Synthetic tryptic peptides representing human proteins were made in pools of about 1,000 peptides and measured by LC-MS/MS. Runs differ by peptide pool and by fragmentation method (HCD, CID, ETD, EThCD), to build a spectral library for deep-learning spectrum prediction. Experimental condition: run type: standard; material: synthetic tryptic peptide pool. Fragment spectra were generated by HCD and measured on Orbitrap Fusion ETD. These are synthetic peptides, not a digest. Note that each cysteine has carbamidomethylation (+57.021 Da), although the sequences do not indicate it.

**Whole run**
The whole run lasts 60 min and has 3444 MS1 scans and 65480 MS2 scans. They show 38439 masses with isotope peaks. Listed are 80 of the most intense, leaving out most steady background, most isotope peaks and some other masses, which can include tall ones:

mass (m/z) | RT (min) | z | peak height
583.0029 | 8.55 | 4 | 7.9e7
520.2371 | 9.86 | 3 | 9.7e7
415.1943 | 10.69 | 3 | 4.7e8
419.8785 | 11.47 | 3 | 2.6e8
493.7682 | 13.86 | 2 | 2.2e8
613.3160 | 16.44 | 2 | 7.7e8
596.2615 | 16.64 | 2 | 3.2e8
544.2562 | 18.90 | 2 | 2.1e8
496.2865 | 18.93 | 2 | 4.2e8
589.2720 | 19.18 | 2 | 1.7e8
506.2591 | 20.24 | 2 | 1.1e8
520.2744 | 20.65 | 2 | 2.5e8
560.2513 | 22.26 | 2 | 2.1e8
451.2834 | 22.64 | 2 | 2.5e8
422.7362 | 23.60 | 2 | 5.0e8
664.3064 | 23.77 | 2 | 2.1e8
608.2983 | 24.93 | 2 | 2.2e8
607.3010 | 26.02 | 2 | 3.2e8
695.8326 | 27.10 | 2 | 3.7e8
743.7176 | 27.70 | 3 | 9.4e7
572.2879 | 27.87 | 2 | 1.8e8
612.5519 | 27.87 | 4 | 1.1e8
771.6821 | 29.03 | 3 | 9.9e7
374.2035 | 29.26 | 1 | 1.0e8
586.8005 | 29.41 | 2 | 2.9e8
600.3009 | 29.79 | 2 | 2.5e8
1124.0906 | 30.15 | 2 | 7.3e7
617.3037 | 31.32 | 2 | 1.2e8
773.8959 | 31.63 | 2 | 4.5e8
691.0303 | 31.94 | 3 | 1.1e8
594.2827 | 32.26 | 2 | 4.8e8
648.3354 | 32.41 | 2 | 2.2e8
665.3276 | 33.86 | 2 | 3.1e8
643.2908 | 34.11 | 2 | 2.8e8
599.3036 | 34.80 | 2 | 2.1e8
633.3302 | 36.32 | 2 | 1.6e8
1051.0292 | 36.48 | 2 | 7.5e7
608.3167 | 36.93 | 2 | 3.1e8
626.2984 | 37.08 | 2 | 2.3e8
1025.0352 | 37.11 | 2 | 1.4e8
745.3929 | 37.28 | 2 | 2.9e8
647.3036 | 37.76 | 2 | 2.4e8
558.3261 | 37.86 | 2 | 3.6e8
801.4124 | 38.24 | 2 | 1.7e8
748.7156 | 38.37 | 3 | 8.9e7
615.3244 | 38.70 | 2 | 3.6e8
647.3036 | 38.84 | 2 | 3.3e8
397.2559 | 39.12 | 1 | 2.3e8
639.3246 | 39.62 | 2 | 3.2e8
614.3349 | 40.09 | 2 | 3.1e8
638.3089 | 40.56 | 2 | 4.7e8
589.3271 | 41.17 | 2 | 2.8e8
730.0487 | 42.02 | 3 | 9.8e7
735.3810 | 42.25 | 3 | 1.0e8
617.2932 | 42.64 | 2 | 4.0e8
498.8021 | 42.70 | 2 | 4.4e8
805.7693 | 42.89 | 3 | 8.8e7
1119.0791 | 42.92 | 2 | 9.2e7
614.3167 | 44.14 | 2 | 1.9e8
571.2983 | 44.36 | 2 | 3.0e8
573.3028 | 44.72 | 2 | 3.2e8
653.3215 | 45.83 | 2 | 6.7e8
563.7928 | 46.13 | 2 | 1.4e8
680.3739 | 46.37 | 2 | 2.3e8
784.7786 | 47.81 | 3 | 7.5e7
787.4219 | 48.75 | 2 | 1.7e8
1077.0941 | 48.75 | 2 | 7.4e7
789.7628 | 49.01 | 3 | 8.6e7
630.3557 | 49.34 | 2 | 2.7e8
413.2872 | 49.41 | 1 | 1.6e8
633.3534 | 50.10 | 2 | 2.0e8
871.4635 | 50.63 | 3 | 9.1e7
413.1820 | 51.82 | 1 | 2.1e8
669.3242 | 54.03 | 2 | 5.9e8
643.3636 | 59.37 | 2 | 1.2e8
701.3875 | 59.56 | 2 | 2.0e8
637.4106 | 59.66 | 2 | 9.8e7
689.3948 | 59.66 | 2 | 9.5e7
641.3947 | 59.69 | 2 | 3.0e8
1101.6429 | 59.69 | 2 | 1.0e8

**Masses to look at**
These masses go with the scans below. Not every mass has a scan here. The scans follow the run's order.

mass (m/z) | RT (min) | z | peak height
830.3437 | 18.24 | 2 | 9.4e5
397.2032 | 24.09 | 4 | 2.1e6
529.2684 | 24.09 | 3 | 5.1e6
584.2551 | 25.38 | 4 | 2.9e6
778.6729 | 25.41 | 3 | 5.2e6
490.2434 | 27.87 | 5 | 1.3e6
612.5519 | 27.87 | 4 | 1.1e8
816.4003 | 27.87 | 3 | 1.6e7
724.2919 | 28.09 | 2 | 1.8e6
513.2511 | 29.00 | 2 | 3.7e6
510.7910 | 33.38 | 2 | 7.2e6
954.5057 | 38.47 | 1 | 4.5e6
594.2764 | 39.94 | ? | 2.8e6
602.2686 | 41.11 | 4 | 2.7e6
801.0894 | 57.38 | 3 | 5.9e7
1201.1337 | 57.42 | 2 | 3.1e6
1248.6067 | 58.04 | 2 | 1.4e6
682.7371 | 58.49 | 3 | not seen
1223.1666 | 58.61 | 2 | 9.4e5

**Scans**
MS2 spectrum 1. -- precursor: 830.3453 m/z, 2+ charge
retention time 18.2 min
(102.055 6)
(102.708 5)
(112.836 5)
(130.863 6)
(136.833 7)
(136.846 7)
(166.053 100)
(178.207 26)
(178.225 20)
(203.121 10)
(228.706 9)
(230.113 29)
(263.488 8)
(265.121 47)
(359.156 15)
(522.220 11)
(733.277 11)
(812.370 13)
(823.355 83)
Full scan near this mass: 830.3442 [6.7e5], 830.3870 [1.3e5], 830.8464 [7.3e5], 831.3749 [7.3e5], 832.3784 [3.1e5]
Marked peaks: 166.053 -> y1 +M(ox); 265.121 -> y2 +V; 823.355 -> y8; 230.113 -> b2 +TQ; 359.156 -> b3 +E; 522.220 -> b4 +Y; 733.277 -> b6-NH3; 102.055 -> Imm-E
Best hit: TQEYNNSPEGSSTVM(ox), probability 90%

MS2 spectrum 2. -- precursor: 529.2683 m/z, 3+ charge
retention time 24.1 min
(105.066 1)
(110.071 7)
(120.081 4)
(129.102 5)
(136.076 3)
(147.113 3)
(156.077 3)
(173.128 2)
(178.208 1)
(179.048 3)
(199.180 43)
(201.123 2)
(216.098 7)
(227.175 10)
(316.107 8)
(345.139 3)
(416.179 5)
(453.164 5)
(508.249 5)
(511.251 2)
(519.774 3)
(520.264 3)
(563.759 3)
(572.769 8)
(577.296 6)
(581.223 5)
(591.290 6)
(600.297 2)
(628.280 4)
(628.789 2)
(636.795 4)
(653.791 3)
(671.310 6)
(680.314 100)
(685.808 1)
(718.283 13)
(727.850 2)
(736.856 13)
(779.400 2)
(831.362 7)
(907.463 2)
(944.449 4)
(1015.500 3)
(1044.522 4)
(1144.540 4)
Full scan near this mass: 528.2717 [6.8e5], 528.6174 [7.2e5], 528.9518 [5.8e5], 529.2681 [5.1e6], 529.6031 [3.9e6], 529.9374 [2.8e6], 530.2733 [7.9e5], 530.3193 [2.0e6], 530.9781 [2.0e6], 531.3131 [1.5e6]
Marked peaks: 179.048 -> y1 +C; 316.107 -> y2 +H; 453.164 -> y3 +H; 581.223 -> y4 +Q; 718.283 -> y5 +H; 831.362 -> y6 +L; 944.449 -> y7 +L; 508.249 -> y8(2+) +A; 1144.540 -> y9 +E; 572.769 -> y9(2+); 636.795 -> y10(2+) +Q; 680.314 -> y11(2+) +S; 736.856 -> y12(2+) +I; 227.175 -> b2 +LI; 563.759 -> y9-H2O(2+); 628.280 -> y10-NH3(2+); 671.310 -> y11-H2O(2+); 727.850 -> y12-H2O(2+); 199.180 -> a2; 173.128 -> internal IS-CO; 201.123 -> internal IS; 216.098 -> internal SQ; 345.139 -> internal SQE; 416.179 -> internal SQEA; 110.071 -> Imm-H; 628.789 -> y10-NH3(2+) isotope
Best hit: LISQEALLHQHHC, probability 99%

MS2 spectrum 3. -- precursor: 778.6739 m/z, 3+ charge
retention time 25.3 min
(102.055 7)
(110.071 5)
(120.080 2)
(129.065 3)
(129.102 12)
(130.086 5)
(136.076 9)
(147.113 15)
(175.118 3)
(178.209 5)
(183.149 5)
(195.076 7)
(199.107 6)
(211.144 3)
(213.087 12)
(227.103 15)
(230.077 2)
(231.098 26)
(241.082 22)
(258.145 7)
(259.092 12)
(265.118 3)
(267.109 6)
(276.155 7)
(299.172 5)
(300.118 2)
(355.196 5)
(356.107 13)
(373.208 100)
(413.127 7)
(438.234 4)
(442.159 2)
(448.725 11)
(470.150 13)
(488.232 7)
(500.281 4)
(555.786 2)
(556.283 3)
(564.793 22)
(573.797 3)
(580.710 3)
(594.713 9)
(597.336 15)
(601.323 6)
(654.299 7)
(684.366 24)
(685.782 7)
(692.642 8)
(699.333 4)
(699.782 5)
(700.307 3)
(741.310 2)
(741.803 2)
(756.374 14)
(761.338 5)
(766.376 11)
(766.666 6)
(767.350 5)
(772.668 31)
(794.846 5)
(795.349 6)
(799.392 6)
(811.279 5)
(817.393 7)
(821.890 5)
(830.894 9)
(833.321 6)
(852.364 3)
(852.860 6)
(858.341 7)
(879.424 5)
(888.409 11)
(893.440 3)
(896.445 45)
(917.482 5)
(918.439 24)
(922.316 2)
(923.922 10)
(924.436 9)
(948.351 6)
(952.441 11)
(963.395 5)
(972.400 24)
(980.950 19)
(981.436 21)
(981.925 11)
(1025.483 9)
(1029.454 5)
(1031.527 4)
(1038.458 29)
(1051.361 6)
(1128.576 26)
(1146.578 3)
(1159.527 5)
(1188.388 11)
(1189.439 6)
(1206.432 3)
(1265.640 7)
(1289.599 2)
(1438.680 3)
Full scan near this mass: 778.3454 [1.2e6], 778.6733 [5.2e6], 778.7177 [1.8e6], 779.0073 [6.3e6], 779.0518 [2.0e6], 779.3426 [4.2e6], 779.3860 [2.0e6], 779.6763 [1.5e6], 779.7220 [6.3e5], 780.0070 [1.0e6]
Marked peaks: 147.113 -> y1 +K; 276.155 -> y2 +E; 373.208 -> y3 +P; 488.232 -> y4 +D; 601.323 -> y5 +L; 817.393 -> y7 +SE; 918.439 -> y8 +T; 1031.527 -> y9 +L; 1128.576 -> y10 +P; 564.793 -> y10(2+); 1265.640 -> y11 +H; 766.376 -> y13(2+) +HE; 830.894 -> y14(2+) +E; 888.409 -> y15(2+) +D; 952.441 -> y17(2+) +GA; 980.950 -> y18(2+) +G; 654.299 -> y18(3+); 1038.458 -> y19(2+) +D; 692.642 -> y19(3+); 259.092 -> b2 +EE; 1206.432 -> b11; 129.102 -> y1-H2O; 130.086 -> y1-NH3; 258.145 -> y2-H2O; 355.196 -> y3-H2O; 799.392 -> y7-H2O; 555.786 -> y10-H2O(2+); 556.283 -> y10-NH3(2+); 821.890 -> y14-H2O(2+); 1029.454 -> y19-H2O(2+); 241.082 -> b2-H2O; 356.107 -> b3-H2O; 413.127 -> b4-H2O; 470.150 -> b5-H2O; 922.316 -> b9-H2O; 1051.361 -> b10-H2O; 594.713 -> b11-H2O(2+); 699.782 -> b13-H2O(2+); 858.341 -> b16-H2O(2+); 972.400 -> b18-H2O(2+); 102.055 -> a1; 231.098 -> a2; 772.668 -> parent-H2O(3+); 129.065 -> internal GA; 183.149 -> internal PL-CO; 199.107 -> internal PE-CO; 211.144 -> internal PL; 213.087 -> internal DP; 227.103 -> internal PE; 230.077 -> internal DGG; 267.109 -> internal EH; 110.071 -> Imm-H; 981.436 -> y18(2+) isotope; 981.925 -> y18(2+) 2nd isotope
Best hit: EEDGGADEHEHPLTSELDPEK, probability 99%

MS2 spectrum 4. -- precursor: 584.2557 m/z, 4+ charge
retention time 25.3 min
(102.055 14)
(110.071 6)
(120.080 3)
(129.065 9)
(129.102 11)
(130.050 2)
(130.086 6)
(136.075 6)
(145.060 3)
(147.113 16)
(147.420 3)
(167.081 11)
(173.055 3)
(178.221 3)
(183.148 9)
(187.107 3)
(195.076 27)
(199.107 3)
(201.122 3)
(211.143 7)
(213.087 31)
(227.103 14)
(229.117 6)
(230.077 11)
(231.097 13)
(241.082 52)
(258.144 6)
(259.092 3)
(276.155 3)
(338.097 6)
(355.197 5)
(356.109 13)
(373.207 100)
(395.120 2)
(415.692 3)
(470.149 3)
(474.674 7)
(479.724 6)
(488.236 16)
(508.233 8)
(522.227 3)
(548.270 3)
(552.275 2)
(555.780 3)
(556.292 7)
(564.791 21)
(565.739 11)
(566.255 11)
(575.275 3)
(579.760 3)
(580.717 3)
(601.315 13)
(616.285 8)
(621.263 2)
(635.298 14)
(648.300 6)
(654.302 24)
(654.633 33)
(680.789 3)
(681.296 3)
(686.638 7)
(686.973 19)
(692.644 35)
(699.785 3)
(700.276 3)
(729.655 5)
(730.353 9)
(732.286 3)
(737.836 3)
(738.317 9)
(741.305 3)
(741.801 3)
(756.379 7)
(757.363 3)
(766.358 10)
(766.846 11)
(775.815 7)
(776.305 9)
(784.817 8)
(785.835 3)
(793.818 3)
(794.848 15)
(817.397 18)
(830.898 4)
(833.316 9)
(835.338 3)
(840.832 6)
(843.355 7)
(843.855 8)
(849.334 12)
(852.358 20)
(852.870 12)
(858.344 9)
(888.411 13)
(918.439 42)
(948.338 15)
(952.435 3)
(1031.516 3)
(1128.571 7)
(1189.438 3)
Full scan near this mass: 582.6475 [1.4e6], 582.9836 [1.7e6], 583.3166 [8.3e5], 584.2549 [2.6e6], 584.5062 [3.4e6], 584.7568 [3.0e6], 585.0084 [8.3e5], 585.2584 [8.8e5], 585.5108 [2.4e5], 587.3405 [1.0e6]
The same neutral mass as scan 3, in a different charge state and at about the same time. The peaks in common include that scan's y10, y10(2+), y13(2+), y14(2+), y15(2+), y17(2+), y18(3+) and y19(3+).
Marked peaks: 147.113 -> y1 +K; 276.155 -> y2 +E; 373.207 -> y3 +P; 187.107 -> y3(2+); 488.236 -> y4 +D; 601.315 -> y5 +L; 730.353 -> y6 +E; 817.397 -> y7 +S; 918.439 -> y8 +T; 1031.516 -> y9 +L; 1128.571 -> y10 +P; 564.791 -> y10(2+); 766.358 -> y13(2+) +HEH; 830.898 -> y14(2+) +E; 888.411 -> y15(2+) +D; 952.435 -> y17(2+) +GA; 635.298 -> y17(3+); 654.302 -> y18(3+) +G; 692.644 -> y19(3+) +D; 259.092 -> b2 +EE; 686.973 -> b19(3+); 129.102 -> y1-H2O; 130.086 -> y1-NH3; 258.144 -> y2-H2O; 355.197 -> y3-H2O; 555.780 -> y10-H2O(2+); 556.292 -> y10-NH3(2+); 757.363 -> y13-H2O(2+); 241.082 -> b2-H2O; 356.109 -> b3-H2O; 470.149 -> b5-H2O; 699.785 -> b13-H2O(2+); 793.818 -> b15-H2O(2+); 858.344 -> b16-H2O(2+); 102.055 -> a1; 231.097 -> a2; 579.760 -> parent-H2O(4+); 129.065 -> internal GA; 145.060 -> internal DG-CO; 173.055 -> internal DG; 183.148 -> internal PL-CO; 199.107 -> internal PE-CO; 201.122 -> internal LD-CO; 211.143 -> internal PL; 213.087 -> internal DP; 227.103 -> internal PE; 229.117 -> internal LD; 230.077 -> internal DGG; 110.071 -> Imm-H; 654.633 -> y18(3+) isotope; 700.276 -> b13-H2O(2+) isotope
Best hit: EEDGGADEHEHPLTSELDPEK, probability 99%

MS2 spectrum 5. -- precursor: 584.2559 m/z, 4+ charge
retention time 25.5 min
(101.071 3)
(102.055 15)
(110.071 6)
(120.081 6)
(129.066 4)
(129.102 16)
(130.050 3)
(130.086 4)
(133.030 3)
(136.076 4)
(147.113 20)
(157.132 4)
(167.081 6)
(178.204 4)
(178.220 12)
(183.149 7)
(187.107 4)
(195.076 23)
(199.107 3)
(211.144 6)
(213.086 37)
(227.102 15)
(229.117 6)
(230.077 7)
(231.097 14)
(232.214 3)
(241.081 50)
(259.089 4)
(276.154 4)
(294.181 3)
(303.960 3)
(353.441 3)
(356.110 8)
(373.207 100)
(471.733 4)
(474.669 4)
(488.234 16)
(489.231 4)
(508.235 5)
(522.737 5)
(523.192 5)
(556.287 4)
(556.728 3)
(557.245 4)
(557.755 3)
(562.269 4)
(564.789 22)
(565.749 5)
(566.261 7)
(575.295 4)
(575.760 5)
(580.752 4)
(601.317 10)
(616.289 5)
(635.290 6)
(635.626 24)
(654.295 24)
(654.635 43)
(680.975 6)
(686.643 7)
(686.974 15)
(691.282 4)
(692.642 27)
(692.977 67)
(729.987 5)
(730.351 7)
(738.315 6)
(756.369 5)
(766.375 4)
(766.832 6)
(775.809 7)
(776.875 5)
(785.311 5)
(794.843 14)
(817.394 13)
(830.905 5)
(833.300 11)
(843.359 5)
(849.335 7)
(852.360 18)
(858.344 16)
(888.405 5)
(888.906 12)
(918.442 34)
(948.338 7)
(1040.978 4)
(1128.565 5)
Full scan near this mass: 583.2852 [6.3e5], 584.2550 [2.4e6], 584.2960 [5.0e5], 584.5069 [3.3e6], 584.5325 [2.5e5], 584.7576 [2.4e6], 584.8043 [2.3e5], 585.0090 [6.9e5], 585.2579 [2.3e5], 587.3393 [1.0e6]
The same precursor as scan 4 and at about the same time. The peaks in common include scan 4's y10, y10(2+), y13(2+), y14(2+), y15(2+), y17(3+), y18(3+) and y19(3+).
Marked peaks: 147.113 -> y1 +K; 276.154 -> y2 +E; 373.207 -> y3 +P; 187.107 -> y3(2+); 488.234 -> y4 +D; 601.317 -> y5 +L; 730.351 -> y6 +E; 817.394 -> y7 +S; 918.442 -> y8 +T; 1128.565 -> y10 +PL; 564.789 -> y10(2+); 766.375 -> y13(2+) +HEH; 830.905 -> y14(2+) +E; 888.405 -> y15(2+) +D; 616.289 -> y16(3+) +A; 635.290 -> y17(3+) +G; 654.295 -> y18(3+) +G; 692.642 -> y19(3+) +D; 259.089 -> b2 +EE; 129.102 -> y1-H2O; 130.086 -> y1-NH3; 556.287 -> y10-NH3(2+); 241.081 -> b2-H2O; 356.110 -> b3-H2O; 858.344 -> b16-H2O(2+); 102.055 -> a1; 231.097 -> a2; 101.071 -> internal GA-CO; 129.066 -> internal GA; 183.149 -> internal PL-CO; 199.107 -> internal PE-CO; 211.144 -> internal PL; 213.086 -> internal DP; 227.102 -> internal PE; 229.117 -> internal LD; 230.077 -> internal DGG; 110.071 -> Imm-H; 489.231 -> y4 isotope; 654.635 -> y18(3+) isotope; 692.977 -> y19(3+) isotope
Best hit: EEDGGADEHEHPLTSELDPEK, probability 99%

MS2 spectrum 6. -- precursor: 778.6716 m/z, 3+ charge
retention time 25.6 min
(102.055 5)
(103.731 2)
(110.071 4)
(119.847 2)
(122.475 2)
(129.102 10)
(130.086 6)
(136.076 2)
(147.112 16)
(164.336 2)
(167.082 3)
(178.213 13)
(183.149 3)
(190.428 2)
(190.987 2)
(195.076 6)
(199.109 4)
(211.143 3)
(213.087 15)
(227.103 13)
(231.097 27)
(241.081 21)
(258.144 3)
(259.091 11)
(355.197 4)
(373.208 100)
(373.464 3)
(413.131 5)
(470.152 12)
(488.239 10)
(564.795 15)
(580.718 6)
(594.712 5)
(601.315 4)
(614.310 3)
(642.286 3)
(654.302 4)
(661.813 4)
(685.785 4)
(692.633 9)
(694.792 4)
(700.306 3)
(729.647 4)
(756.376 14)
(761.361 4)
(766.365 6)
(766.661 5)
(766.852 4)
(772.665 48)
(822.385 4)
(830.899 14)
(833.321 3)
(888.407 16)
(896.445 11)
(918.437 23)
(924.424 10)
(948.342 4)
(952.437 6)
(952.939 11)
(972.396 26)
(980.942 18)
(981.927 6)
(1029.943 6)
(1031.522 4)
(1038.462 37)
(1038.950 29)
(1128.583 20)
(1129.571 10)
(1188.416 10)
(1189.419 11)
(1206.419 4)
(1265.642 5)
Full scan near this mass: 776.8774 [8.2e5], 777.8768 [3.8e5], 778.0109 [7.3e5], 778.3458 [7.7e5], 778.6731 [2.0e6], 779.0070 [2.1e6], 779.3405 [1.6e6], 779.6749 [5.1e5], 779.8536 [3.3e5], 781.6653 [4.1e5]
Same neutral mass as scan 4, at another charge and at about the same time. Recurring here: scan 4's y10, y10(2+), y13(2+), y14(2+), y15(2+), y17(2+), y18(3+) and y19(3+).
Marked peaks: 147.112 -> y1 +K; 373.208 -> y3 +PE; 488.239 -> y4 +D; 601.315 -> y5 +L; 918.437 -> y8 +TSE; 1031.522 -> y9 +L; 1128.583 -> y10 +P; 564.795 -> y10(2+); 1265.642 -> y11 +H; 766.365 -> y13(2+) +HE; 830.899 -> y14(2+) +E; 888.407 -> y15(2+) +D; 952.437 -> y17(2+) +GA; 980.942 -> y18(2+) +G; 654.302 -> y18(3+); 1038.462 -> y19(2+) +D; 692.633 -> y19(3+); 259.091 -> b2 +EE; 1206.419 -> b11; 1029.943 -> b19(2+); 129.102 -> y1-H2O; 130.086 -> y1-NH3; 258.144 -> y2-H2O; 355.197 -> y3-H2O; 822.385 -> y14-NH3(2+); 241.081 -> b2-H2O; 413.131 -> b4-H2O; 470.152 -> b5-H2O; 1188.416 -> b11-H2O; 594.712 -> b11-H2O(2+); 972.396 -> b18-H2O(2+); 102.055 -> a1; 231.097 -> a2; 772.665 -> parent-H2O(3+); 183.149 -> internal PL-CO; 199.109 -> internal PE-CO; 211.143 -> internal PL; 213.087 -> internal DP; 227.103 -> internal PE; 110.071 -> Imm-H; 952.939 -> y17(2+) isotope; 1038.950 -> y19(2+) isotope; 1129.571 -> y10 isotope; 1189.419 -> b11-H2O isotope
Best hit: EEDGGADEHEHPLTSELDPEK, probability 99%

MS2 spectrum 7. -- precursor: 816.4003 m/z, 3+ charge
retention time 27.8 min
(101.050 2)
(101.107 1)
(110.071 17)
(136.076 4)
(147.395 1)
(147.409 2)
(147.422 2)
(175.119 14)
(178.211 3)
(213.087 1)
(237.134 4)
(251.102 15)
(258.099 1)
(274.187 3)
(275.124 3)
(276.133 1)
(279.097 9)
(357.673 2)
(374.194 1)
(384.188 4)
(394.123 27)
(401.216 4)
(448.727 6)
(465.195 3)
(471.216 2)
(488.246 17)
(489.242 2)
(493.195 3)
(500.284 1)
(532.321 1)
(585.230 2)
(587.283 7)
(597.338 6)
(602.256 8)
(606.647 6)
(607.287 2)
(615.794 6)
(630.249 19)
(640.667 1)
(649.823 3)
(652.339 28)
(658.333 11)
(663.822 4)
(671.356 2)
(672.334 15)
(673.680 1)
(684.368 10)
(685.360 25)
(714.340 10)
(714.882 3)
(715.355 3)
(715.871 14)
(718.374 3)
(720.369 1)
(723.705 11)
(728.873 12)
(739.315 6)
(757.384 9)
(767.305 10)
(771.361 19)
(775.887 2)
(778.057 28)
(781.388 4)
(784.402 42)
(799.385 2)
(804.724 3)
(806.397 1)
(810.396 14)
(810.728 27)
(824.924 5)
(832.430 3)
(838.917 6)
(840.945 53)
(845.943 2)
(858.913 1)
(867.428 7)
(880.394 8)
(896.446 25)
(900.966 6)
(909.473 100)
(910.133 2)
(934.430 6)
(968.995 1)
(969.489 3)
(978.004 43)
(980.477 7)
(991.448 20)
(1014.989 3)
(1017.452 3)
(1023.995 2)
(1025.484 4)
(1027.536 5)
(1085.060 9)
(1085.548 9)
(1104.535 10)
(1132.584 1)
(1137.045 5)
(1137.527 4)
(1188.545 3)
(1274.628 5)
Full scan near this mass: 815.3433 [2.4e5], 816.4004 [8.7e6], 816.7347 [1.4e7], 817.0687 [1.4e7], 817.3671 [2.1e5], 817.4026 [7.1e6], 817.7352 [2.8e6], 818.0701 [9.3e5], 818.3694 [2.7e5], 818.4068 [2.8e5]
Marked peaks: 175.119 -> y1 +R; 401.216 -> y3 +PE; 488.246 -> y4 +S; 714.340 -> y6 +PE; 357.673 -> y6(2+); 771.361 -> y7 +G; 934.430 -> y8 +Y; 991.448 -> y9 +G; 1104.535 -> y10 +L; 1274.628 -> y12 +GL; 715.871 -> y13(2+) +R; 784.402 -> y14(2+) +H; 840.945 -> y15(2+) +L; 909.473 -> y16(2+) +H; 978.004 -> y17(2+) +H; 1027.536 -> y18(2+) +V; 685.360 -> y18(3+); 1085.060 -> y19(2+) +D; 723.705 -> y19(3+); 778.057 -> y20(3+) +Y; 279.097 -> b2 +DY; 394.123 -> b3 +D; 493.195 -> b4 +V; 630.249 -> b5 +H; 767.305 -> b6 +H; 880.394 -> b7 +L; 1017.452 -> b8 +H; 587.283 -> b9(2+) +R; 615.794 -> b10(2+) +G; 672.334 -> b11(2+) +L; 728.873 -> b12(2+) +L; 757.384 -> b13(2+) +G; 838.917 -> b14(2+) +Y; 867.428 -> b15(2+) +G; 980.477 -> b17(2+) +PE; 1023.995 -> b18(2+) +S; 1137.045 -> b20(2+) +PE; 384.188 -> y3-NH3; 471.216 -> y4-NH3; 775.887 -> y14-NH3(2+); 832.430 -> y15-NH3(2+); 900.966 -> y16-NH3(2+); 968.995 -> y17-H2O(2+); 969.489 -> y17-NH3(2+); 607.287 -> b10-NH3(2+); 663.822 -> b11-NH3(2+); 720.369 -> b12-NH3(2+); 858.913 -> b15-NH3(2+); 1014.989 -> b18-H2O(2+); 251.102 -> a2; 465.195 -> a4; 602.256 -> a5; 739.315 -> a6; 810.396 -> parent-H2O(3+); 810.728 -> parent-NH3(3+); 237.134 -> internal VH; 275.124 -> internal HH; 374.194 -> internal VHH; 110.071 -> Imm-H; 136.076 -> Imm-Y; 489.242 -> y4 isotope; 715.355 -> y6 isotope; 1085.548 -> y19(2+) isotope
Best hit: DYDVHHLHRGLLGYGPESPER, probability 99%

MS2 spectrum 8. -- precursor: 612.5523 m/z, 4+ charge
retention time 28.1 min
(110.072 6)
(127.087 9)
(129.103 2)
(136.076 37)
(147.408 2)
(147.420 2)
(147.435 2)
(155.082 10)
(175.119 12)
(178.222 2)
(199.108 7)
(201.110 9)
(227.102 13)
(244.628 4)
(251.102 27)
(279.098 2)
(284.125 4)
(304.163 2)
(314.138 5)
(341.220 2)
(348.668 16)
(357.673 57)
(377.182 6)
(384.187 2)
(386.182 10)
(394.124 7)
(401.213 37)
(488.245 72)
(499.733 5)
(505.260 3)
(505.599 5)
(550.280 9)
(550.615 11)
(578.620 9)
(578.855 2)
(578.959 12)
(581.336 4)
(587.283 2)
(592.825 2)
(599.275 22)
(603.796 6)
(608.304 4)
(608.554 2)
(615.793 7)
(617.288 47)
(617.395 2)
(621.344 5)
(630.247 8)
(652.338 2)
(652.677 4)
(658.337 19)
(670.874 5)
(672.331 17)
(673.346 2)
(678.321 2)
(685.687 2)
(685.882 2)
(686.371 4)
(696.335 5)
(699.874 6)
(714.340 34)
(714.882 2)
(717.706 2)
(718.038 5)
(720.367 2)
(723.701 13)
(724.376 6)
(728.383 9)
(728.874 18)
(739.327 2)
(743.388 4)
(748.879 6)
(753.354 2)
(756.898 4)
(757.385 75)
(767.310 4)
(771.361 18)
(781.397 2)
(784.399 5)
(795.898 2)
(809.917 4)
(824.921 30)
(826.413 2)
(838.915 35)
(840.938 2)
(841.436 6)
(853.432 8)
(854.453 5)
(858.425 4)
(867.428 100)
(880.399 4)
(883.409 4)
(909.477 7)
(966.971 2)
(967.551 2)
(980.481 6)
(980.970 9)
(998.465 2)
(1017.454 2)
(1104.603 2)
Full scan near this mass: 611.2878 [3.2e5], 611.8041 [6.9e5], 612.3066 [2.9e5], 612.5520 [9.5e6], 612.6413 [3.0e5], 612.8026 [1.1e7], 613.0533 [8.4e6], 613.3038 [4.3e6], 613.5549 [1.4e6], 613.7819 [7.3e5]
Same neutral mass as scan 7, at another charge and at about the same time. Shared peaks include that scan's y4, y6, y6(2+), y7, y14(2+), y15(2+), y16(2+) and y19(3+).
Marked peaks: 175.119 -> y1 +R; 304.163 -> y2 +E; 401.213 -> y3 +P; 201.110 -> y3(2+); 488.245 -> y4 +S; 244.628 -> y4(2+); 617.288 -> y5 +E; 714.340 -> y6 +P; 357.673 -> y6(2+); 771.361 -> y7 +G; 386.182 -> y7(2+); 784.399 -> y14(2+); 840.938 -> y15(2+) +L; 909.477 -> y16(2+) +H; 652.338 -> y17(3+) +H; 723.701 -> y19(3+) +DV; 279.098 -> b2 +DY; 394.124 -> b3 +D; 630.247 -> b5 +VH; 767.310 -> b6 +H; 880.399 -> b7 +L; 1017.454 -> b8 +H; 587.283 -> b9(2+) +R; 615.793 -> b10(2+) +G; 672.331 -> b11(2+) +L; 728.874 -> b12(2+) +L; 757.385 -> b13(2+) +G; 505.260 -> b13(3+); 838.915 -> b14(2+) +Y; 867.428 -> b15(2+) +G; 578.620 -> b15(3+); 980.481 -> b17(2+) +PE; 384.187 -> y3-NH3; 599.275 -> y5-H2O; 696.335 -> y6-H2O; 348.668 -> y6-H2O(2+); 753.354 -> y7-H2O; 377.182 -> y7-H2O(2+); 720.367 -> b12-NH3(2+); 748.879 -> b13-NH3(2+); 858.425 -> b15-H2O(2+); 251.102 -> a2; 127.087 -> internal GP-CO; 155.082 -> internal GP; 199.108 -> internal PE-CO; 227.102 -> internal PE; 284.125 -> internal GPE; 314.138 -> internal PES; 341.220 -> internal GLLG; 110.072 -> Imm-H; 136.076 -> Imm-Y; 505.599 -> b13(3+) isotope; 578.959 -> b15(3+) isotope; 980.970 -> b17(2+) isotope
Best hit: DYDVHHLHRGLLGYGPESPER, probability 99%

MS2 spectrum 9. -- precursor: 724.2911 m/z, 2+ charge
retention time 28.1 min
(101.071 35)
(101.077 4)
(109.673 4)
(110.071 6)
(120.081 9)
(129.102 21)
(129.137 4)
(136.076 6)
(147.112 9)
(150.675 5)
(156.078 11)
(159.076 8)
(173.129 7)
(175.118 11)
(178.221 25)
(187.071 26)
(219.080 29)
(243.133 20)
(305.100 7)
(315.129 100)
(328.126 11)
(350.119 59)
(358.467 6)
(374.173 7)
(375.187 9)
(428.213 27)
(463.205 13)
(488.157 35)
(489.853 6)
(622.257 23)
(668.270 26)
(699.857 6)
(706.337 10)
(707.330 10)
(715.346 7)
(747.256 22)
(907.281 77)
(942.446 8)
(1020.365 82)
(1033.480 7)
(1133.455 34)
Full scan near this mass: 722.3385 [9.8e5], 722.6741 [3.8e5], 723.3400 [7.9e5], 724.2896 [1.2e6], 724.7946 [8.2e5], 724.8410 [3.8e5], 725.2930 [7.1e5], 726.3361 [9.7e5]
Marked peaks: 156.078 -> y1 +H; 328.126 -> y3 +GD; 488.157 -> y4 +C; 747.256 -> y6 +CV; 907.281 -> y7 +C; 1020.365 -> y8 +I; 1133.455 -> y9 +I; 187.071 -> b2 +GE; 315.129 -> b3 +Q; 428.213 -> b4 +I; 622.257 -> y10-H2O(2+); 159.076 -> a2; 101.071 -> Imm-Q; 110.071 -> Imm-H
Best hit: GEQIICCVCGDH, probability 99%

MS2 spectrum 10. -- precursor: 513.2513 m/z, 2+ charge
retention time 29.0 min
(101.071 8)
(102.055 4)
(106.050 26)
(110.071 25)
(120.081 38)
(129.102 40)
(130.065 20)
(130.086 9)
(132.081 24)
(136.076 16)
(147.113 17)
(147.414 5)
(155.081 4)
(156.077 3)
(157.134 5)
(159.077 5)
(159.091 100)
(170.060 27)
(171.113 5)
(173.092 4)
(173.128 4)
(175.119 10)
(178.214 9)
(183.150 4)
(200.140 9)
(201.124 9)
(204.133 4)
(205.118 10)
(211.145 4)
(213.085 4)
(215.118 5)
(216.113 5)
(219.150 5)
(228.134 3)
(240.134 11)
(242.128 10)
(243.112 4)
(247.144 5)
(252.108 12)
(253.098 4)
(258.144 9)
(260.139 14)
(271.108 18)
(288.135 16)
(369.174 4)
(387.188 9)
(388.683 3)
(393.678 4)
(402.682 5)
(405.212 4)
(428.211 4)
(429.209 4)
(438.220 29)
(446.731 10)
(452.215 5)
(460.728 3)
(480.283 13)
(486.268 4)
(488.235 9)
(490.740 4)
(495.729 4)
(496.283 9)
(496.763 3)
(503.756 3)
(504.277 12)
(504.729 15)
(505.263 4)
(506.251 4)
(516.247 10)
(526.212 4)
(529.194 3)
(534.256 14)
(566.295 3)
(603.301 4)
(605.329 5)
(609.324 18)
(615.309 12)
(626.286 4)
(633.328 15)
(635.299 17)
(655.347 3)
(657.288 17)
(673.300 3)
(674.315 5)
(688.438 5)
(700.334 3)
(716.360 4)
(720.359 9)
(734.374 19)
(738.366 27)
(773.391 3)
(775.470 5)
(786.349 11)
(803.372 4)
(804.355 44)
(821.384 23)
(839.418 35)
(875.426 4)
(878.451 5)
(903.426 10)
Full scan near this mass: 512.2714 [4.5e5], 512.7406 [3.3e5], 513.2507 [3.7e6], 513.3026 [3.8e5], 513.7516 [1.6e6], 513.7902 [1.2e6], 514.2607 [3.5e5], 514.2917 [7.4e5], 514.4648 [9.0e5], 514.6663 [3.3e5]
Marked peaks: 106.050 -> y1 +S; 205.118 -> y2 +V; 480.283 -> y4 +KF; 609.324 -> y5 +E; 738.366 -> y6 +E; 839.418 -> y7 +T; 288.135 -> b2 +WT; 674.315 -> b5 +EEK; 821.384 -> b6 +F; 460.728 -> b7(2+) +V; 720.359 -> y6-H2O; 657.288 -> b5-NH3; 803.372 -> b6-H2O; 804.355 -> b6-NH3; 402.682 -> b6-NH3(2+); 903.426 -> b7-NH3; 452.215 -> b7-NH3(2+); 260.139 -> a2; 219.150 -> internal FV-CO; 240.134 -> internal EK-H2O; 247.144 -> internal FV; 258.144 -> internal EK; 369.174 -> internal EEK-H2O; 387.188 -> internal EEK; 405.212 -> internal EKF; 488.235 -> internal TEEK; 504.277 -> internal EKFV; 534.256 -> internal EEKF; 102.055 -> Imm-E; 120.081 -> Imm-F; 159.091 -> Imm-W
Best hit: WTEEKFVS, probability 99%

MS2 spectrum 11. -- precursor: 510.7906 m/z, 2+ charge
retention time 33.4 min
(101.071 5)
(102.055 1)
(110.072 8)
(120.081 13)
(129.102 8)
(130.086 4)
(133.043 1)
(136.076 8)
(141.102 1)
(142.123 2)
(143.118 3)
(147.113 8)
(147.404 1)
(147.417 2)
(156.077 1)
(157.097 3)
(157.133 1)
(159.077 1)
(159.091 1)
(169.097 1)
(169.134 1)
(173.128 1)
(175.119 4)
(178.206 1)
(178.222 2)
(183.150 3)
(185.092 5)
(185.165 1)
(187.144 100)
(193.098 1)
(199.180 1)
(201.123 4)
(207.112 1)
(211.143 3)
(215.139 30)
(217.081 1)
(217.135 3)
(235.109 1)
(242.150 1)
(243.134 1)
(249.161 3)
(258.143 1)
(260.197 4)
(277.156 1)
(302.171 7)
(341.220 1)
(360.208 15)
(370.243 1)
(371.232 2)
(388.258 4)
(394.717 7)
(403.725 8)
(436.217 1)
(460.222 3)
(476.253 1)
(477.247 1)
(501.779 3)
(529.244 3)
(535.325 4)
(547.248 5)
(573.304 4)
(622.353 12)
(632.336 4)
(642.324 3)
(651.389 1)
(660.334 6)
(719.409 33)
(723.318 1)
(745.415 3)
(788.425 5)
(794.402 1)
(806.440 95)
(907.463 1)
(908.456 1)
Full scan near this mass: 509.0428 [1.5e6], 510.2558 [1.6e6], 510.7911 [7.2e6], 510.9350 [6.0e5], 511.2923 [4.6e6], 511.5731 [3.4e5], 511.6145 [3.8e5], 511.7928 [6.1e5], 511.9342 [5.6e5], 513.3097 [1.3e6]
Marked peaks: 147.113 -> y1 +K; 260.197 -> y2 +L; 388.258 -> y3 +Q; 535.325 -> y4 +F; 622.353 -> y5 +S; 719.409 -> y6 +P; 360.208 -> y6(2+); 806.440 -> y7 +S; 403.725 -> y7(2+); 215.139 -> b2 +TI; 302.171 -> b3 +S; 129.102 -> y1-H2O; 130.086 -> y1-NH3; 370.243 -> y3-H2O; 371.232 -> y3-NH3; 788.425 -> y7-H2O; 394.717 -> y7-H2O(2+); 187.144 -> a2; 501.779 -> parent-H2O(2+); 157.097 -> internal SP-CO; 173.128 -> internal IS-CO; 185.092 -> internal SP; 201.123 -> internal IS; 207.112 -> internal SF-CO; 235.109 -> internal SF; 242.150 -> internal QL; 460.222 -> internal PSFQ; 476.253 -> internal SFQL; 573.304 -> internal PSFQL; 101.071 -> Imm-Q; 120.081 -> Imm-F
Best hit: TISPSFQLK, probability 99%

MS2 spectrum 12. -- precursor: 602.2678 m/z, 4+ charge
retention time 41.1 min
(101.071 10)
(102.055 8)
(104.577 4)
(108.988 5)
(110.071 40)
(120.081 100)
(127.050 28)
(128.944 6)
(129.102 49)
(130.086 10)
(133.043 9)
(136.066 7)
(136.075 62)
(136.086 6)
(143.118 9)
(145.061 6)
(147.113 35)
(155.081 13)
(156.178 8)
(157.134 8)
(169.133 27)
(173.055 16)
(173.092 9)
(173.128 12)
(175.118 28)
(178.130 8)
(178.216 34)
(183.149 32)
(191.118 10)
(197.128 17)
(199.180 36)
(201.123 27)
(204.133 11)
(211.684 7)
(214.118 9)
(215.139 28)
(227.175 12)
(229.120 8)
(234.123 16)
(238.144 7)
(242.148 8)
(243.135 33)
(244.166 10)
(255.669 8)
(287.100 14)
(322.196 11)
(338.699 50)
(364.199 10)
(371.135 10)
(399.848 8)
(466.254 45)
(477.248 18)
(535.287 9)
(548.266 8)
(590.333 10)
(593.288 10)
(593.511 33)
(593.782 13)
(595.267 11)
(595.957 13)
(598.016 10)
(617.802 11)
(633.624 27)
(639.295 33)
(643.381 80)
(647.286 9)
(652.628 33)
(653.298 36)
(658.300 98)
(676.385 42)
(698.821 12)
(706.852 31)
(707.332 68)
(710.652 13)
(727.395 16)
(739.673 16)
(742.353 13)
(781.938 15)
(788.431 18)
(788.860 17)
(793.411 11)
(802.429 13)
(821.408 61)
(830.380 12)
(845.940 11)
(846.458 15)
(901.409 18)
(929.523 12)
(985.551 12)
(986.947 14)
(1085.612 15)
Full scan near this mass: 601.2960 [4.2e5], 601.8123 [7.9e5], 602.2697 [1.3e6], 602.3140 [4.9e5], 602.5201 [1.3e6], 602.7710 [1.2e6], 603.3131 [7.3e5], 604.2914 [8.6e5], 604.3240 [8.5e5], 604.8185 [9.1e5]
Marked peaks: 147.113 -> y1 +K; 204.133 -> y2 +G; 477.248 -> y4 +LC; 590.333 -> y5 +I; 727.395 -> y6 +H; 364.199 -> y6(2+); 243.135 -> y6(3+); 706.852 -> y11(2+); 821.408 -> y14(2+) +GTA; 901.409 -> y15(2+) +C; 639.295 -> y16(3+) +N; 986.947 -> y17(2+) +G; 658.300 -> y17(3+); 707.332 -> y18(3+) +F; 173.055 -> b2 +GD; 287.100 -> b3 +N; 129.102 -> y1-H2O; 130.086 -> y1-NH3; 145.061 -> a2; 598.016 -> parent-NH3(4+); 101.071 -> Imm-Q; 110.071 -> Imm-H; 120.081 -> Imm-F; 133.043 -> Imm-C(cam)
Best hit: GDNFGNCGTAHCLFQHILCGK, probability 98%

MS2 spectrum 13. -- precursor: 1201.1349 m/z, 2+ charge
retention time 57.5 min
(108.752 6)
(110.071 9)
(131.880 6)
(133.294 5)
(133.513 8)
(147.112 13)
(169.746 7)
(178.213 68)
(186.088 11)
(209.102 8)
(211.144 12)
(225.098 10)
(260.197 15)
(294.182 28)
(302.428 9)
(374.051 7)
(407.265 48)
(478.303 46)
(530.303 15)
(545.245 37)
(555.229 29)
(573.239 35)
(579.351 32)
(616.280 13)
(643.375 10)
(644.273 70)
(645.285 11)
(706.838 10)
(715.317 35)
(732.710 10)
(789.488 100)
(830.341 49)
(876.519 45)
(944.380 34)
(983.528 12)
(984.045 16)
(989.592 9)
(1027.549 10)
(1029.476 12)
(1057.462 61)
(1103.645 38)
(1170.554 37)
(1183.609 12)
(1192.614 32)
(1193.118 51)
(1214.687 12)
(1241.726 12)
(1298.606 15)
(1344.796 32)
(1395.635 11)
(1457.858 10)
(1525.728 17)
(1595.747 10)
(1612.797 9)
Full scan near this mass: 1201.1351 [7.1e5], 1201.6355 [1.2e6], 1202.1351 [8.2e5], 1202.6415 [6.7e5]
Marked peaks: 147.112 -> y1 +K; 260.197 -> y2 +L; 407.265 -> y3 +F; 478.303 -> y4 +A; 579.351 -> y5 +T; 789.488 -> y7 +PL; 876.519 -> y8 +S; 989.592 -> y9 +L; 1103.645 -> y10 +N; 1344.796 -> y12 +LQ; 1457.858 -> y13 +I; 983.528 -> y18(2+); 186.088 -> b2 +AN; 573.239 -> b5 +YSH; 644.273 -> b6 +A; 715.317 -> b7 +A; 830.341 -> b8 +D; 944.380 -> b9 +N; 1057.462 -> b10 +I; 1170.554 -> b11 +L; 1298.606 -> b12 +Q; 706.838 -> b13(2+) +N; 1525.728 -> b14 +L; 1612.797 -> b15 +S; 1214.687 -> y11-NH3; 555.229 -> b5-H2O; 1395.635 -> b13-NH3; 1595.747 -> b15-NH3; 545.245 -> a5; 616.280 -> a6; 1029.476 -> a10; 1192.614 -> parent-NH3(2+); 209.102 -> internal HA; 211.144 -> internal PL; 225.098 -> internal SH; 530.303 -> internal PLTAF; 643.375 -> internal PLTAFL; 110.071 -> Imm-H; 645.285 -> b6 isotope; 984.045 -> y18(2+) isotope; 1193.118 -> parent-NH3(2+) isotope
Best hit: ANYSHAADNILQNLSPLTAFLK, probability 99%

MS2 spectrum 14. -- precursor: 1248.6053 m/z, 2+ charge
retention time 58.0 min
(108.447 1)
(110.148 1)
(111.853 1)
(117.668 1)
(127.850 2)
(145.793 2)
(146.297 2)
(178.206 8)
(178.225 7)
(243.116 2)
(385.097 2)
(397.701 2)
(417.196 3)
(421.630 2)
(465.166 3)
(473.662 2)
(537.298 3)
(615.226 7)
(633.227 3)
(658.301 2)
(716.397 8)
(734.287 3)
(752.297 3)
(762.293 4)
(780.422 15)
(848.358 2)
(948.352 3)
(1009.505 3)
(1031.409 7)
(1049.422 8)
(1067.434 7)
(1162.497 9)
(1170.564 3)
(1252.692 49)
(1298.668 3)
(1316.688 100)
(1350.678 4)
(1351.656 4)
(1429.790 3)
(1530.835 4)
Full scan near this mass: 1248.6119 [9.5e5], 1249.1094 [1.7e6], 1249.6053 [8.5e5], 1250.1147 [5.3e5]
Marked peaks: 780.422 -> y6; 1009.505 -> y8 +TQ; 1316.688 -> y11 +PPL; 1429.790 -> y12 +I; 1530.835 -> y13 +T; 633.227 -> b6; 1067.434 -> b9 +FWT; 716.397 -> y6-CH4SO; 1252.692 -> y11-CH4SO; 1298.668 -> y11-H2O; 615.226 -> b6-H2O; 762.293 -> b7-H2O; 948.352 -> b8-H2O; 1049.422 -> b9-H2O; 1162.497 -> b10-H2O; 465.166 -> internal SDDF; 537.298 -> internal PPLTQ
Best hit: SLDSDDFWTIPPLTQPFM(ox)LEK, probability 90%

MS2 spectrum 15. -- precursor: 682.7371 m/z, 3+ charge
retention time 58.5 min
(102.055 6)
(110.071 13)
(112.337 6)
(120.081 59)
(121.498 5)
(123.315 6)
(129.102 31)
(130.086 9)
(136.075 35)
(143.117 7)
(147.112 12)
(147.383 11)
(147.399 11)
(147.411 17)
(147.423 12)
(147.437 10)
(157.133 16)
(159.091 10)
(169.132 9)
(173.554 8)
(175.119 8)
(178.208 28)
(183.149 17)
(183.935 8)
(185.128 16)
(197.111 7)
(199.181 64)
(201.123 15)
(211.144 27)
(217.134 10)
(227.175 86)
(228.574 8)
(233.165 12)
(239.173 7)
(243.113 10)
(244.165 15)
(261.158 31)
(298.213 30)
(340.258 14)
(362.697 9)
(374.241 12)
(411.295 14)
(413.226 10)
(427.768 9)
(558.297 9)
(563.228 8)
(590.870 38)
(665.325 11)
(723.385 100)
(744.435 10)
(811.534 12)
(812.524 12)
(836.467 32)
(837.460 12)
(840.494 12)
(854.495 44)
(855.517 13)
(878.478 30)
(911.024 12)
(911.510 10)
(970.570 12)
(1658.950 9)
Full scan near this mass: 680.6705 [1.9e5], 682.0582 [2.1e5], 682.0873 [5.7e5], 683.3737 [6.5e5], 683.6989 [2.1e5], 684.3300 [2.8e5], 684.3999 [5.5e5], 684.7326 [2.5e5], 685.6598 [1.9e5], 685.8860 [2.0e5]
Marked peaks: none made
Best hit: unknown

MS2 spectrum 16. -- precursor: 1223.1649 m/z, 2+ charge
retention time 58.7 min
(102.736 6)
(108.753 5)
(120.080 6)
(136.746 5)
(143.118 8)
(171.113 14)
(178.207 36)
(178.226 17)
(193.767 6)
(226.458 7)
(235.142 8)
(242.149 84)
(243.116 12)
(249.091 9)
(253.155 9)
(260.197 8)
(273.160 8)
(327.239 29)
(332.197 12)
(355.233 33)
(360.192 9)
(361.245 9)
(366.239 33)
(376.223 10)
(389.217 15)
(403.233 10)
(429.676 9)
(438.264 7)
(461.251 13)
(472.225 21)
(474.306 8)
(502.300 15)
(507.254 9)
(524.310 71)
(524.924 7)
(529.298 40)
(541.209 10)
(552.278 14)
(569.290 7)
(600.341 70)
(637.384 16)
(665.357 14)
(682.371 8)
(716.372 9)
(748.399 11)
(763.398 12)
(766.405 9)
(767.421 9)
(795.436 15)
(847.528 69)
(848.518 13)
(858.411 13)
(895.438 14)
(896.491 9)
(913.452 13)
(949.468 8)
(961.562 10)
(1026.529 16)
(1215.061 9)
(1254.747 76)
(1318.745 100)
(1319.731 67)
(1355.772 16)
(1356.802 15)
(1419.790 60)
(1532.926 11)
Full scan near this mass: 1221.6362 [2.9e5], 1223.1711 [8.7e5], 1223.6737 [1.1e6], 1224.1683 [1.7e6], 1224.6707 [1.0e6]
Marked peaks: 260.197 -> y2 +LK; 361.245 -> y3 +T; 524.310 -> y4 +Y; 637.384 -> y5 +I; 847.528 -> y7 +PL; 961.562 -> y8 +N; 1318.745 -> y11 +PM(ox)L; 1419.790 -> y12 +T; 171.113 -> b2 +AV; 242.149 -> b3 +A; 355.233 -> b4 +I; 502.300 -> b5 +F; 665.357 -> b6 +Y; 766.405 -> b7 +T; 913.452 -> b8 +M(ox); 1026.529 -> b9 +I; 1254.747 -> y11-CH4SO; 748.399 -> b7-H2O; 895.438 -> b8-H2O; 143.118 -> a2; 327.239 -> a4; 474.306 -> a5; 249.091 -> internal TM(ox); 332.197 -> internal AIF; 438.264 -> internal LNPL; 472.225 -> internal PM(ox)LN; 120.080 -> Imm-F; 767.421 -> b7 isotope; 848.518 -> y7 isotope; 1319.731 -> y11 isotope
Best hit: AVAIFYTM(ox)ITPM(ox)LNPLIYTLK, probability 99%

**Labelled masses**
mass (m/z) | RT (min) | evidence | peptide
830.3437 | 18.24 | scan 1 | TQEYNNSPEGSSTVM(ox)
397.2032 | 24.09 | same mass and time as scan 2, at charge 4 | LISQEALLHQHHC
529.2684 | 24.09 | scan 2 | LISQEALLHQHHC
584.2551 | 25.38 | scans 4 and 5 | EEDGGADEHEHPLTSELDPEK
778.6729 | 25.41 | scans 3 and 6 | EEDGGADEHEHPLTSELDPEK
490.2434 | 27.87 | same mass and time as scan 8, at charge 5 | DYDVHHLHRGLLGYGPESPER
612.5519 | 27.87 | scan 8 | DYDVHHLHRGLLGYGPESPER
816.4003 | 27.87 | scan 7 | DYDVHHLHRGLLGYGPESPER
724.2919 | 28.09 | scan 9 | GEQIICCVCGDH
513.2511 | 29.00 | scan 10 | WTEEKFVS
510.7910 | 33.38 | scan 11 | TISPSFQLK
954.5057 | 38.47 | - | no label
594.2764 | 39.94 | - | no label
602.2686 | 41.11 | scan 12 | GDNFGNCGTAHCLFQHILCGK
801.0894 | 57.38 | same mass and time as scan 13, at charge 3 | ANYSHAADNILQNLSPLTAFLK
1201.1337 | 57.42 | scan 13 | ANYSHAADNILQNLSPLTAFLK
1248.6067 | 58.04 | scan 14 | SLDSDDFWTIPPLTQPFM(ox)LEK
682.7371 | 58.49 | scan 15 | no label
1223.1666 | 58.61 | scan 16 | AVAIFYTM(ox)ITPM(ox)LNPLIYTLK